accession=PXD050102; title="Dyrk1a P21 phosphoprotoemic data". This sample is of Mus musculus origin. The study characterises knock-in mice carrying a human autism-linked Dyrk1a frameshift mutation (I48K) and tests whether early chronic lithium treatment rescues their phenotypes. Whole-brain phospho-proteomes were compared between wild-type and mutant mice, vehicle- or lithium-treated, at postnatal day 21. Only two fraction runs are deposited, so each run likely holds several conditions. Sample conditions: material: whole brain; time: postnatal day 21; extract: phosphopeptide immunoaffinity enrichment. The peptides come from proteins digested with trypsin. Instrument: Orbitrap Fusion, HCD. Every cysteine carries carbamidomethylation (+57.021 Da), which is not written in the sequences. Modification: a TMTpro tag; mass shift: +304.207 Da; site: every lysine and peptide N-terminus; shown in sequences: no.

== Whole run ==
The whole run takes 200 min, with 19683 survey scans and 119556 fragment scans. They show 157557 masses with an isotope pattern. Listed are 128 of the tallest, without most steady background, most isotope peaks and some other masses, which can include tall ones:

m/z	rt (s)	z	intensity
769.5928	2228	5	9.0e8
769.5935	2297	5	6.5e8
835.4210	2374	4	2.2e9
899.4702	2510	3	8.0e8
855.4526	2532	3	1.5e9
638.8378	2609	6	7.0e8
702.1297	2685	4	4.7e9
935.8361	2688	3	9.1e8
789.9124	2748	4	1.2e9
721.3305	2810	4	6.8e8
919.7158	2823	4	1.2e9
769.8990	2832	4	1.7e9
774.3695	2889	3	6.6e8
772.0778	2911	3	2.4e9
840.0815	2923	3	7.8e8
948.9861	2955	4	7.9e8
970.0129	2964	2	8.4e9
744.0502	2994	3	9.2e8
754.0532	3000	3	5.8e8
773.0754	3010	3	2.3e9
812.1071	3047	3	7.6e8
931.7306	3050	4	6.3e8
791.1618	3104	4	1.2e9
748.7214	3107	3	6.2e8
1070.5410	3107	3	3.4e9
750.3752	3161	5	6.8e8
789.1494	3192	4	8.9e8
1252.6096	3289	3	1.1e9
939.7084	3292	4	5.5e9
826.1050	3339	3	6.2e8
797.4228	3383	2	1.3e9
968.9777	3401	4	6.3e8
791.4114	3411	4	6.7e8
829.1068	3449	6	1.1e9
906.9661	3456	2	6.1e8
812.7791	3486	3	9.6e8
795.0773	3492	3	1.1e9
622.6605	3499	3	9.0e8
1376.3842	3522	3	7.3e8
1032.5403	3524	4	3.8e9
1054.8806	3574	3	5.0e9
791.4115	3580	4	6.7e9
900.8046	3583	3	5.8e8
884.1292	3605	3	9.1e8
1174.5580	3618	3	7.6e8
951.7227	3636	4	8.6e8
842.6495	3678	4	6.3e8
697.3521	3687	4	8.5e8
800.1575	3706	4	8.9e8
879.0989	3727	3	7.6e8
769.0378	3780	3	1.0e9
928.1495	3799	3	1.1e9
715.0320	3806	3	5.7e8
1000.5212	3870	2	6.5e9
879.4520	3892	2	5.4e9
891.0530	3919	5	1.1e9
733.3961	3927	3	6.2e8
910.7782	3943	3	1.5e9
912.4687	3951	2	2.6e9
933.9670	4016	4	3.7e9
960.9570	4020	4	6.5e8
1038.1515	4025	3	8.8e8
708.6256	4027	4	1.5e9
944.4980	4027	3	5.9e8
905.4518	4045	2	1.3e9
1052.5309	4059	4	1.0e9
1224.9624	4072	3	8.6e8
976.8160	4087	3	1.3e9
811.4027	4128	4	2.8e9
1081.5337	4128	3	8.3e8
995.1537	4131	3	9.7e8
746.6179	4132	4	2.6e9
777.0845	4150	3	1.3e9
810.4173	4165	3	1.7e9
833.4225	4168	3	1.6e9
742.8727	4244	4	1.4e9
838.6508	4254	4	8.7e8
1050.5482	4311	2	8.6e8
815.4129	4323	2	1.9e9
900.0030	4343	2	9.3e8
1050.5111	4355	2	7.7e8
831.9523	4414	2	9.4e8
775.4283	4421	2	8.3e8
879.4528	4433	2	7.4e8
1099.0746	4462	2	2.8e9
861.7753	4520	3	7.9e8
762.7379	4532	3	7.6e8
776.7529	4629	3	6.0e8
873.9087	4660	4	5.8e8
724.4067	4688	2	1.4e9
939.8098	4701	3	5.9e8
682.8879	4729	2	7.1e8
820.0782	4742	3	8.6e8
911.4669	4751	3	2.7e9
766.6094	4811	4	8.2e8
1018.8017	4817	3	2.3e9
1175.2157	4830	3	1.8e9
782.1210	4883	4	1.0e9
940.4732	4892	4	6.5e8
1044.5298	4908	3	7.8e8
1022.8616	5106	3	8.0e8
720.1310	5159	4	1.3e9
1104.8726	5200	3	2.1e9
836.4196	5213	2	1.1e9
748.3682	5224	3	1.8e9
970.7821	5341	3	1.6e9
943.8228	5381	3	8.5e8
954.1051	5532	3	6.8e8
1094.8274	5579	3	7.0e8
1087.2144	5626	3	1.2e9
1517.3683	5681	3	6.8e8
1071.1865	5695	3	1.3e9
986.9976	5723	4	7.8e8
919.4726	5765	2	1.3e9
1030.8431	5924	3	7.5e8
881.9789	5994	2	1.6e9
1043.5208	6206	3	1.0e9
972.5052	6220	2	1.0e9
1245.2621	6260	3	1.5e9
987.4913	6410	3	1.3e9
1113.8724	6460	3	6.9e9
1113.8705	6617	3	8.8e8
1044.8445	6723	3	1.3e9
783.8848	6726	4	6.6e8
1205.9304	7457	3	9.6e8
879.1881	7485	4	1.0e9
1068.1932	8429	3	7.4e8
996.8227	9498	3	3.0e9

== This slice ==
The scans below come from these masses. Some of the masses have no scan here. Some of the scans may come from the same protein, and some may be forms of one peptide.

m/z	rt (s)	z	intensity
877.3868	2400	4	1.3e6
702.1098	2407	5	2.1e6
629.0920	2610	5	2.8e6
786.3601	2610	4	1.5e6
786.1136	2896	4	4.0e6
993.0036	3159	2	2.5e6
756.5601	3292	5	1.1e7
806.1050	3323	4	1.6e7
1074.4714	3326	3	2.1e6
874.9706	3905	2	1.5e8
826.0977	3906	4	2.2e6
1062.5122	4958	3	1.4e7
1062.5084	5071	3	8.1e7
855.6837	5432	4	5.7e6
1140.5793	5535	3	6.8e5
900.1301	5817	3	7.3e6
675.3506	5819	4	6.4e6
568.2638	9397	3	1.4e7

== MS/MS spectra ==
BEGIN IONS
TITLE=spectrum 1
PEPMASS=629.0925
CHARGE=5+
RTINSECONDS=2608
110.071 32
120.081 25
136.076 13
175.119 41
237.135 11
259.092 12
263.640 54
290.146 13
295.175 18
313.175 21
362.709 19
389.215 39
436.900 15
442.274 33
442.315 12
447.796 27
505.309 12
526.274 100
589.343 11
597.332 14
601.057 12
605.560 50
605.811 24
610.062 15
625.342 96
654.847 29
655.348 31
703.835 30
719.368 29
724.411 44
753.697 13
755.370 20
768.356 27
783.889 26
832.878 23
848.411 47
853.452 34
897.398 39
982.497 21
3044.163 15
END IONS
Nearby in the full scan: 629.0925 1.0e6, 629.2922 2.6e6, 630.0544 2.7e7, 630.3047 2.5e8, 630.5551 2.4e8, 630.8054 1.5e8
Best match: HFYS(ph)SSESEEEEES(ph)HKK (less likely); HFYS(ph)S(ph)SESEEEEESHKK (less likely); HFYS(ph)SSES(ph)EEEEESHKK (less likely); HFYS(ph)SS(ph)ESEEEEESHKK (less likely)
Protein: SH3-containing GRB2-like protein 3-interacting protein 1 (Sgip1, Q8VD37), if the peptide is right
Fragment matches (first sequence):
- 110.071: immonium H
- 120.081: immonium F
- 136.076: immonium Y
- 295.175: b2++
- 442.274: b1
- 442.315: y2++
- 589.343: b2
- 724.411: a3

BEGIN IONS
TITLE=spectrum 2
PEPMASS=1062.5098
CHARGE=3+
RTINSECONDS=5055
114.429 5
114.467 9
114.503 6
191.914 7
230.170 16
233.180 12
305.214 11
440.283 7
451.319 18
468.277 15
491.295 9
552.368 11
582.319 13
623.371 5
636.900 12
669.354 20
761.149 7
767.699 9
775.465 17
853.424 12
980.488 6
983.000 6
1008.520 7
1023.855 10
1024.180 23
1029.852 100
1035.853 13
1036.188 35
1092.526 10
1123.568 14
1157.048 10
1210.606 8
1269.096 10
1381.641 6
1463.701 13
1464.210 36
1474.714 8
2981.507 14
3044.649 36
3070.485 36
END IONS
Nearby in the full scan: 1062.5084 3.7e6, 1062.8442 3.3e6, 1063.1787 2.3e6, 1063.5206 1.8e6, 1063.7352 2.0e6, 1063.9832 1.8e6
Best match: YNSPELDEEGYSIRPEEPGS(ph)TK (highly likely)
Protein: SH3-containing GRB2-like protein 3-interacting protein 1 (Sgip1, Q8VD37)
Fragment matches:
- 305.214: whole tag
- 440.283: a1
- 451.319: y1
- 468.277: b1
- 552.368: y2
- 582.319: b2
- 669.354: b3
- 775.465: y5-H3PO4
- 983.000: y15-H3PO4++
- 1008.520: b6
- 1029.852: prec-H3PO4+++
- 1092.526: b16++
- 1123.568: b7
- 1157.048: b17++
- 1381.641: b9

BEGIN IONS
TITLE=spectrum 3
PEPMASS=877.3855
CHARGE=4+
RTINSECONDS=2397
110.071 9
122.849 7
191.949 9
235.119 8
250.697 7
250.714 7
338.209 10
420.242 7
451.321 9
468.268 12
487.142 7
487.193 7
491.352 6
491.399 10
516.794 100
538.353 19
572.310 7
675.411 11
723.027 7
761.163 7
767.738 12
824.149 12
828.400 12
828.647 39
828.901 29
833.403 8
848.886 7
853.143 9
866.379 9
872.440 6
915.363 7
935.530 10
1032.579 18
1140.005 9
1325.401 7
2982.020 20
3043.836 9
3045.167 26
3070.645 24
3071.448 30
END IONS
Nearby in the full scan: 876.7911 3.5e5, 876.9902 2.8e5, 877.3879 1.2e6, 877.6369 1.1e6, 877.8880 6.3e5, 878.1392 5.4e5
Best match: DTDS(ph)TGS(ph)PDRDGMQPSPHEPPYHSK (less likely); DT(ph)DSTGS(ph)PDRDGMQPSPHEPPYHSK (less likely); DTDSTGS(ph)PDRDGMQPS(ph)PHEPPYHSK (less likely); DTDST(ph)GS(ph)PDRDGMQPSPHEPPYHSK (less likely)
Protein: SH3-containing GRB2-like protein 3-interacting protein 1 (Sgip1, Q8VD37), if the peptide is right
Fragment matches (first sequence):
- 110.071: immonium H
- 338.209: y3++
- 420.242: b1
- 451.321: y1
- 468.268: y5++
- 516.794: y6++
- 538.353: y2
- 572.310: y7-H2O++
- 675.411: y3
- 723.027: y16+++
- 915.363: b14-H3PO4++
- 935.530: y5
- 1032.579: y6

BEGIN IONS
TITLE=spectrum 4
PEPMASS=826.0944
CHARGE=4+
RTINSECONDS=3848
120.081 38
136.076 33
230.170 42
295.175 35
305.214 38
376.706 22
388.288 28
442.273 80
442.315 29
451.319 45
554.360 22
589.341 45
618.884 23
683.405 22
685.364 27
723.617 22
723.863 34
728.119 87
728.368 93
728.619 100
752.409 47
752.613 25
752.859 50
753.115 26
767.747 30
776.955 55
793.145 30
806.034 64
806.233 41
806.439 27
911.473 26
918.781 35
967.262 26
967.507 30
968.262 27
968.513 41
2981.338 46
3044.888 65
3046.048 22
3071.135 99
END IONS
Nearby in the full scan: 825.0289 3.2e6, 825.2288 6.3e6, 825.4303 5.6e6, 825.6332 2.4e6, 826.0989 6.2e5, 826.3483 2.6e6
Best match: HFYS(ph)S(ph)S(ph)ES(ph)EEEEESHKK (highly likely)
Protein: SH3-containing GRB2-like protein 3-interacting protein 1 (Sgip1, Q8VD37)
Fragment matches:
- 120.081: immonium F
- 136.076: immonium Y
- 295.175: b2++
- 305.214: whole tag
- 376.706: b3++
- 442.273: b1
- 442.315: y2++
- 451.319: y1
- 554.360: y4++
- 589.341: b2
- 618.884: y5++
- 683.405: y6++
- 752.409: b3
- 911.473: y10-H3PO4++

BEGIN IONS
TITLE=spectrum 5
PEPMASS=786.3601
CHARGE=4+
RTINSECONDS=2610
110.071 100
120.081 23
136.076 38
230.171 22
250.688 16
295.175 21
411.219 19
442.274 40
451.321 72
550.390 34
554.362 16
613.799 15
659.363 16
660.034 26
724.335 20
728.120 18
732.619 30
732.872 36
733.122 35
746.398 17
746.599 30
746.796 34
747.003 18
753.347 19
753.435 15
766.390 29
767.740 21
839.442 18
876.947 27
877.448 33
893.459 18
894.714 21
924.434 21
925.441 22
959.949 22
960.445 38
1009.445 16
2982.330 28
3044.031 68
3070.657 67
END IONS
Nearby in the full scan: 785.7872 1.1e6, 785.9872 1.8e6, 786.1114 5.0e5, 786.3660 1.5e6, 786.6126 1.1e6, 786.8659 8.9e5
Best match: HFYS(ph)SSES(ph)EEEEESHKK selected as M+1 (less likely); HFYS(ph)S(ph)SESEEEEESHKK selected as M+1 (less likely); HFYS(ph)SS(ph)ESEEEEESHKK selected as M+1 (less likely); HFYSS(ph)S(ph)ESEEEEESHKK selected as M+1 (less likely)
Protein: SH3-containing GRB2-like protein 3-interacting protein 1 (Sgip1, Q8VD37), if the peptide is right
Fragment matches (first sequence):
- 110.071: immonium H
- 120.081: immonium F
- 136.076: immonium Y
- 295.175: b2++
- 411.219: b4-H3PO4++
- 442.274: b1
- 451.321: y1
- 554.362: y4++

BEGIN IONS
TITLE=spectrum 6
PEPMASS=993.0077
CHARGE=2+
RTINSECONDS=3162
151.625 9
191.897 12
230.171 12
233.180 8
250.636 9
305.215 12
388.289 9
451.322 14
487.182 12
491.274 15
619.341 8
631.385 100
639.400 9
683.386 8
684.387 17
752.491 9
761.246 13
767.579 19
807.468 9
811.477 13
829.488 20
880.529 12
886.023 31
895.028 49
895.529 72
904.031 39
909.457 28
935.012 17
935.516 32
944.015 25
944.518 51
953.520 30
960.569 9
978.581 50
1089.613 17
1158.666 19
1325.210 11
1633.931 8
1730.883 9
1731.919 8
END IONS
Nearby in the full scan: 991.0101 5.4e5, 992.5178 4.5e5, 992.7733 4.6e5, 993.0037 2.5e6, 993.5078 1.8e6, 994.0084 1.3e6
Best match: RST(ph)PT(ph)PELTSK (more likely than not); RS(ph)TPT(ph)PELTSK (less likely)
Protein: SH3-containing GRB2-like protein 3-interacting protein 1 (Sgip1, Q8VD37)
Fragment matches (first sequence):
- 305.215: whole tag
- 451.322: y1
- 631.385: b3-H3PO4
- 639.400: y3
- 752.491: y4
- 909.457: b5-H3PO4
- 944.015: prec-H3PO4++
- 944.518: prec-H3PO4++ M+1
- 960.569: y6-H2O
- 978.581: y6
- 1158.666: y8-H3PO4

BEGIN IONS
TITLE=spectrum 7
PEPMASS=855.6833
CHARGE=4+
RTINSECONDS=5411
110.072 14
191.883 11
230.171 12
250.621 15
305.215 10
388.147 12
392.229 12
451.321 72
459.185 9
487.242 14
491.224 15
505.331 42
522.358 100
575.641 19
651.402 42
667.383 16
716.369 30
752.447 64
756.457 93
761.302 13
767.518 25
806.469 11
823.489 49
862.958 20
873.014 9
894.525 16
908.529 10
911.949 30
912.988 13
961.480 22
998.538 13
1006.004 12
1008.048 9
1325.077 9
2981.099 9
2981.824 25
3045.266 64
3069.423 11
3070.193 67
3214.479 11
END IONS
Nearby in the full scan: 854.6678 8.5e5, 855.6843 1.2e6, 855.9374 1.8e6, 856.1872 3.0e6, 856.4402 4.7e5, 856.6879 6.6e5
Best match: TVPAT(ph)PPRTGS(ph)PLTVATGNDQAATEAK (more likely than not); TVPAT(ph)PPRT(ph)GSPLTVATGNDQAATEAK (less likely)
Protein: SH3-containing GRB2-like protein 3-interacting protein 1 (Sgip1, Q8VD37)
Fragment matches (first sequence):
- 305.215: whole tag
- 388.147: int. TGND
- 451.321: y1
- 505.331: b2
- 522.358: y2
- 651.402: y3
- 716.369: b11-H3PO4++
- 752.447: y4
- 756.457: b5-H3PO4
- 823.489: y5
- 894.525: y6
- 911.949: b14-H2O++
- 961.480: b15-H2O++
- 1006.004: b16++

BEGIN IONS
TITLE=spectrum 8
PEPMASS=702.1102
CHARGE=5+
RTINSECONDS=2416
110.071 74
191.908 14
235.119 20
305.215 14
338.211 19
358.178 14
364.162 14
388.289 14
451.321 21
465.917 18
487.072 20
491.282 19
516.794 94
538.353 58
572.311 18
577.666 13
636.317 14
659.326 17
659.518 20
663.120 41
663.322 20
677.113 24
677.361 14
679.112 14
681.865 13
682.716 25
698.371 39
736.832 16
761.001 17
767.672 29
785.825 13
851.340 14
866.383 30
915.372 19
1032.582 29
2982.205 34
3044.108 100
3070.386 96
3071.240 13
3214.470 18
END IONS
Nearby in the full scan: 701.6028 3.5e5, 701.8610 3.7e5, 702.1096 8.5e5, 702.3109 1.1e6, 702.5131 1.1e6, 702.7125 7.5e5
Best match: DTDS(ph)TGS(ph)PDRDGMQPSPHEPPYHSK (about even); DTDST(ph)GS(ph)PDRDGMQPSPHEPPYHSK (less likely); DTDS(ph)T(ph)GSPDRDGMQPSPHEPPYHSK (less likely)
Protein: SH3-containing GRB2-like protein 3-interacting protein 1 (Sgip1, Q8VD37)
Fragment matches (first sequence):
- 110.071: immonium H
- 305.215: whole tag
- 338.211: y3++
- 358.178: int. PPY
- 364.162: int. PHE
- 451.321: y1
- 465.917: y9+++
- 516.794: y6++
- 538.353: y2
- 572.311: y7-H2O++
- 636.317: b3
- 698.371: y9++
- 785.825: b12-H3PO4++
- 851.340: b13-H3PO4++
- 915.372: b14-H3PO4++
- 1032.582: y6

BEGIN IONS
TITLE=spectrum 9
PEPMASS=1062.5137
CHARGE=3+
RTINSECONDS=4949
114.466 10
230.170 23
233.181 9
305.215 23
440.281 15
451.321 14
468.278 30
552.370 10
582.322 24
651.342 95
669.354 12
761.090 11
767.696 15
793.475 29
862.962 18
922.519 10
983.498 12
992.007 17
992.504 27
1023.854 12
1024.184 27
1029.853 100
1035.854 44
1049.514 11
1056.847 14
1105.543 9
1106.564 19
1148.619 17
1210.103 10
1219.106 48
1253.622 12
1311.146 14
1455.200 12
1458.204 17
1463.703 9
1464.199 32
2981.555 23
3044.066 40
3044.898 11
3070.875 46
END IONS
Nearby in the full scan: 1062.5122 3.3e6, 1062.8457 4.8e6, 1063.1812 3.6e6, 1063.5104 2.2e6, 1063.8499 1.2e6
The same precursor as scan 2, but 2 min earlier. A modification may sit on another residue here, which would move the fragments between the two sites. Recurring here: scan 2's b1, b2, y1 and y2.
Best match: YNS(ph)PELDEEGYSIRPEEPGSTK (almost certain)
Protein: SH3-containing GRB2-like protein 3-interacting protein 1 (Sgip1, Q8VD37)
Fragment matches:
- 305.215: whole tag
- 440.281: a1
- 451.321: y1
- 468.278: b1
- 552.370: y2
- 582.322: b2
- 651.342: b3-H3PO4
- 793.475: y5
- 862.962: y13++
- 922.519: y6
- 983.498: y15-NH3++
- 992.007: y15++
- 992.504: y15++ M+1
- 1029.853: prec-H3PO4+++
- 1049.514: y16++
- 1056.847: prec-NH3+++
- 1105.543: b7-H3PO4
- 1148.619: y8
- 1210.103: y19-H2O++
- 1219.106: y19++
- 1253.622: y20-H3PO4++

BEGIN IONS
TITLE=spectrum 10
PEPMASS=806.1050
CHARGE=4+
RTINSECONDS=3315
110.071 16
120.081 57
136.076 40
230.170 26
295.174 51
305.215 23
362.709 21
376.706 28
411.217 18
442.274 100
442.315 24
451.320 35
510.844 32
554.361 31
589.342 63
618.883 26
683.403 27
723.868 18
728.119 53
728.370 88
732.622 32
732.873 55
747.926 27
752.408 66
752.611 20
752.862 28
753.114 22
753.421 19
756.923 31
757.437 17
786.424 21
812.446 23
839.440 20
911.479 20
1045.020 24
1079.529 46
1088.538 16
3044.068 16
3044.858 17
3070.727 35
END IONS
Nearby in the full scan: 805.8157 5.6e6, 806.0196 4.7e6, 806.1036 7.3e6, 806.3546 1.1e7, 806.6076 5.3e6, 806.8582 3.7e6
Best match: HFYSS(ph)S(ph)ES(ph)EEEEESHKK (less likely); HFYS(ph)S(ph)SES(ph)EEEEESHKK (less likely); HFYS(ph)SS(ph)ES(ph)EEEEESHKK (less likely); HFYS(ph)S(ph)S(ph)ESEEEEESHKK (less likely)
Protein: SH3-containing GRB2-like protein 3-interacting protein 1 (Sgip1, Q8VD37)
Fragment matches (first sequence):
- 110.071: immonium H
- 120.081: immonium F
- 136.076: immonium Y
- 295.174: b2++
- 305.215: whole tag
- 376.706: b3++
- 411.217: b4-H2O++
- 442.274: b1
- 442.315: y2++
- 451.320: y1
- 510.844: y3++
- 554.361: y4++
- 589.342: b2
- 618.883: y5++
- 683.403: y6++
- 747.926: y7++
- 752.408: b3
- 812.446: y8++
- 839.440: b4
- 911.479: y10-H3PO4++

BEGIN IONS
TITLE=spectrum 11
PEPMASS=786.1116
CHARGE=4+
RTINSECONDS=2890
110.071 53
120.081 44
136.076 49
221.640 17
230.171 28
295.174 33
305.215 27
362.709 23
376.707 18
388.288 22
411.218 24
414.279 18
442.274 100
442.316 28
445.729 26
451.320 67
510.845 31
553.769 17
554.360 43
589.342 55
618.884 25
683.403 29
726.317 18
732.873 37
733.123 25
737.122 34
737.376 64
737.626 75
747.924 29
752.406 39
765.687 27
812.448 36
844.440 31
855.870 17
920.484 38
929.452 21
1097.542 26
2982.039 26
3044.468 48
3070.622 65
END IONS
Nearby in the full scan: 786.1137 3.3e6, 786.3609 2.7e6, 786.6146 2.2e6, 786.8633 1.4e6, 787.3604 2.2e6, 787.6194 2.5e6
Compared with scan 4, this peptide measures about 159.93 Da lighter. Recurring here: that scan's b2++, b3, b3++, y1, y2++, y4++, y5++ and y6++.
Best match: HFYS(ph)S(ph)SESEEEEESHKK (about even); HFYS(ph)SS(ph)ESEEEEESHKK (less likely)
Protein: SH3-containing GRB2-like protein 3-interacting protein 1 (Sgip1, Q8VD37)
Fragment matches (first sequence):
- 110.071: immonium H
- 120.081: immonium F
- 136.076: immonium Y
- 221.640: b1++
- 295.174: b2++
- 305.215: whole tag
- 376.707: b3++
- 411.218: b4-H3PO4++
- 414.279: a1
- 442.274: b1
- 442.316: y2++
- 451.320: y1
- 510.845: y3++
- 554.360: y4++
- 589.342: b2
- 618.884: y5++
- 683.403: y6++
- 747.924: y7++
- 752.406: b3
- 812.448: y8++
- 920.484: y10++

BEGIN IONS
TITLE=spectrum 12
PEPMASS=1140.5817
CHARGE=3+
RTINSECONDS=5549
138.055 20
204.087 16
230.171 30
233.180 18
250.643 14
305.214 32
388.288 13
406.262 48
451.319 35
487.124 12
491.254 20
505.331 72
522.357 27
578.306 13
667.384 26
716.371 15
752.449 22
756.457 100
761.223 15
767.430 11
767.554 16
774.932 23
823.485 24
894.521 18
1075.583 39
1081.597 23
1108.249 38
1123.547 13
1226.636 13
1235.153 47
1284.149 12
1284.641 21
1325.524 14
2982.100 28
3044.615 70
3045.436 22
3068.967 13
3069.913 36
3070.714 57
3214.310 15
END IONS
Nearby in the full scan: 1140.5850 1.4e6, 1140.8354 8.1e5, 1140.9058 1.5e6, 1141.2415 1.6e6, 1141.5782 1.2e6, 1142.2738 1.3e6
Best match: TVPAT(ph)PPRTGS(ph)PLTVATGNDQAATEAK (more likely than not); TVPAT(ph)PPRT(ph)GSPLTVATGNDQAATEAK (less likely)
Protein: SH3-containing GRB2-like protein 3-interacting protein 1 (Sgip1, Q8VD37)
Fragment matches (first sequence):
- 305.214: whole tag
- 406.262: b1
- 451.319: y1
- 505.331: b2
- 522.357: y2
- 716.371: b11-H3PO4++
- 752.449: y4
- 756.457: b5-H3PO4
- 823.485: y5
- 894.521: y6

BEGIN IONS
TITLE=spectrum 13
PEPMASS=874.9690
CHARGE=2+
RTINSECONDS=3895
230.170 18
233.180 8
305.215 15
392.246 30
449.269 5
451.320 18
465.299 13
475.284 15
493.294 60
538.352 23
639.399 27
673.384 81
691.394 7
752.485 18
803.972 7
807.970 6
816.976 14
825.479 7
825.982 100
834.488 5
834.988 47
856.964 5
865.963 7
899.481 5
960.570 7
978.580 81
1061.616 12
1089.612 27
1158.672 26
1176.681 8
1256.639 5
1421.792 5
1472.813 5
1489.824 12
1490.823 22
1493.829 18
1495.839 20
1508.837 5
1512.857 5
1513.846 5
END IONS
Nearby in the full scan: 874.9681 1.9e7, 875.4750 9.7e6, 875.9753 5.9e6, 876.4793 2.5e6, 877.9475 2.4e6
Best match: STPT(ph)PELTSK (almost certain)
Protein: SH3-containing GRB2-like protein 3-interacting protein 1 (Sgip1, Q8VD37)
Fragment matches:
- 305.215: whole tag
- 392.246: b1
- 451.320: y1
- 465.299: a2
- 475.284: b2-H2O
- 493.294: b2
- 538.352: y2
- 639.399: y3
- 673.384: b4-H3PO4
- 752.485: y4
- 825.982: prec-H3PO4++
- 865.963: prec-H2O++
- 899.481: b6-H3PO4
- 960.570: y6-H2O
- 978.580: y6
- 1061.616: y7-H3PO4
- 1158.672: y8-H3PO4
- 1256.639: y8

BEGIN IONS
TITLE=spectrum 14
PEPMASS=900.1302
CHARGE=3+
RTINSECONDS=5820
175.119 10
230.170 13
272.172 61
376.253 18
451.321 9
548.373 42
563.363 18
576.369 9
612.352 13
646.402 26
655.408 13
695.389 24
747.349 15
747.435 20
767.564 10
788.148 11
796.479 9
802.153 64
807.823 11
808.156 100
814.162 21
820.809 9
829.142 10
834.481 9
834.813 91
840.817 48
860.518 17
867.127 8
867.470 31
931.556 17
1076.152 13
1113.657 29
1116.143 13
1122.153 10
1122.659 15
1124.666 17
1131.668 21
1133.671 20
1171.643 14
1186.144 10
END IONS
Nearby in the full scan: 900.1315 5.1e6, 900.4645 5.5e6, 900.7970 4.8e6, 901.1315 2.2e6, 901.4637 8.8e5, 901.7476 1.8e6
Best match: ASIGNIALS(ph)PS(ph)PVRKS(ph)PR (almost certain)
Protein: SH3-containing GRB2-like protein 3-interacting protein 1 (Sgip1, Q8VD37)
Fragment matches:
- 175.119: y1
- 272.172: y2
- 376.253: b1
- 548.373: a3
- 563.363: y7-H3PO4++
- 576.369: b3
- 612.352: y7++
- 695.389: y9-H3PO4++
- 747.435: b5
- 860.518: b6
- 867.470: prec-H3PO4+++
- 931.556: b7
- 1113.657: b9-H3PO4

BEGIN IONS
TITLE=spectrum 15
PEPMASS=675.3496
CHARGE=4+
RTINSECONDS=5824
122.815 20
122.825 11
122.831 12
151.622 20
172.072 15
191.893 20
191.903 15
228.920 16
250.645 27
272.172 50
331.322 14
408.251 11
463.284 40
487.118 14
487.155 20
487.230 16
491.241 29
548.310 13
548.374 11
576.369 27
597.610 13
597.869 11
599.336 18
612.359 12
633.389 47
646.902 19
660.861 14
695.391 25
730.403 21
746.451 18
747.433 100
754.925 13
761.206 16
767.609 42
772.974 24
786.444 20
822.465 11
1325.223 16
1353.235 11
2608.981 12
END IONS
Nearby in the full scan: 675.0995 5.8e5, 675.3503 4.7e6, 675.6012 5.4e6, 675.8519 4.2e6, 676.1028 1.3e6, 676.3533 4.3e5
The same neutral mass as scan 14, in a different charge state and at about the same time. The peaks in common include scan 14's b3, b5 and y2.
Best match: ASIGNIALS(ph)PS(ph)PVRKS(ph)PR (highly likely)
Protein: SH3-containing GRB2-like protein 3-interacting protein 1 (Sgip1, Q8VD37)
Fragment matches:
- 272.172: y2
- 463.284: b2
- 548.374: a3
- 576.369: b3
- 633.389: b4
- 695.391: y9-H3PO4++
- 730.403: b5-NH3
- 747.433: b5

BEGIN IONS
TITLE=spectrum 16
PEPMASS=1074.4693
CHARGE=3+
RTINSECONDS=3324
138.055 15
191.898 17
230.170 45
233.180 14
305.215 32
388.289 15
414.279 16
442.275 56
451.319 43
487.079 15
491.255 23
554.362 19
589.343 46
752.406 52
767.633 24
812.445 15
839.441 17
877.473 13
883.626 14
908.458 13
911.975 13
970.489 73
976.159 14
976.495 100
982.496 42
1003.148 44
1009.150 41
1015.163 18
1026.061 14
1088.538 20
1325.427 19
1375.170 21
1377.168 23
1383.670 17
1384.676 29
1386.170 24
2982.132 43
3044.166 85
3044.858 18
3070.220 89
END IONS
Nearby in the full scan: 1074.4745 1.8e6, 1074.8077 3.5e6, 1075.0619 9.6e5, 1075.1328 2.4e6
Compared with scan 4, this peptide measures about 79.96 Da lighter. Shared peaks include scan 4's b1, b2, b3, y1 and y4++.
Best match: HFYSS(ph)S(ph)ES(ph)EEEEESHKK (more likely than not); HFYSS(ph)SES(ph)EEEEES(ph)HKK (less likely); HFYSS(ph)S(ph)ESEEEEES(ph)HKK (less likely)
Protein: SH3-containing GRB2-like protein 3-interacting protein 1 (Sgip1, Q8VD37)
Fragment matches (first sequence):
- 305.215: whole tag
- 414.279: a1
- 442.275: b1
- 451.319: y1
- 554.362: y4++
- 589.343: b2
- 752.406: b3
- 812.445: y8++
- 839.441: b4
- 883.626: y2
- 908.458: b5-H3PO4

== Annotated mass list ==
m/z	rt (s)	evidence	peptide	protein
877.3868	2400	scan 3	DTDS(ph)TGS(ph)PDRDGMQPSPHEPPYHSK (only a guess)	Sgip1, if the peptide is right
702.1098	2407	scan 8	DTDS(ph)TGS(ph)PDRDGMQPSPHEPPYHSK (site uncertain)	Sgip1
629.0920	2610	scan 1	HFYS(ph)SSESEEEEES(ph)HKK (only a guess)	Sgip1, if the peptide is right
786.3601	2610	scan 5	HFYS(ph)SSES(ph)EEEEESHKK selected as M+1 (only a guess)	Sgip1, if the peptide is right
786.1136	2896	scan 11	HFYS(ph)S(ph)SESEEEEESHKK (site uncertain)	Sgip1
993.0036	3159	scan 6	RST(ph)PT(ph)PELTSK (site uncertain)	Sgip1
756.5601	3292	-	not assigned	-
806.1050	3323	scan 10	HFYSS(ph)S(ph)ES(ph)EEEEESHKK (site uncertain)	Sgip1
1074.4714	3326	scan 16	HFYSS(ph)S(ph)ES(ph)EEEEESHKK (site uncertain)	Sgip1
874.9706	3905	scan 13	STPT(ph)PELTSK	Sgip1
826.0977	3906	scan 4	HFYS(ph)S(ph)S(ph)ES(ph)EEEEESHKK	Sgip1
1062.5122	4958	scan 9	YNS(ph)PELDEEGYSIRPEEPGSTK	Sgip1
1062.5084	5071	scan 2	YNSPELDEEGYSIRPEEPGS(ph)TK	Sgip1
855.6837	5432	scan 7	TVPAT(ph)PPRTGS(ph)PLTVATGNDQAATEAK (site uncertain)	Sgip1
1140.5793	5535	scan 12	TVPAT(ph)PPRTGS(ph)PLTVATGNDQAATEAK (site uncertain)	Sgip1
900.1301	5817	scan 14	ASIGNIALS(ph)PS(ph)PVRKS(ph)PR	Sgip1
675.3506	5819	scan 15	ASIGNIALS(ph)PS(ph)PVRKS(ph)PR	Sgip1
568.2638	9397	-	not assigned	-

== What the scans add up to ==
- Scans 2, 4, 6, 7, 8, 9, 10, 11, 12, 13, 14, 15 and 16: 7 peptides of SH3-containing GRB2-like protein 3-interacting protein 1 (Sgip1, Q8VD37). These scans cover residues 21-45, 76-97, 100-116, 141-158, 178-188 and 255-281 of its 806 residues. Scans 1, 3 and 5 may belong here too.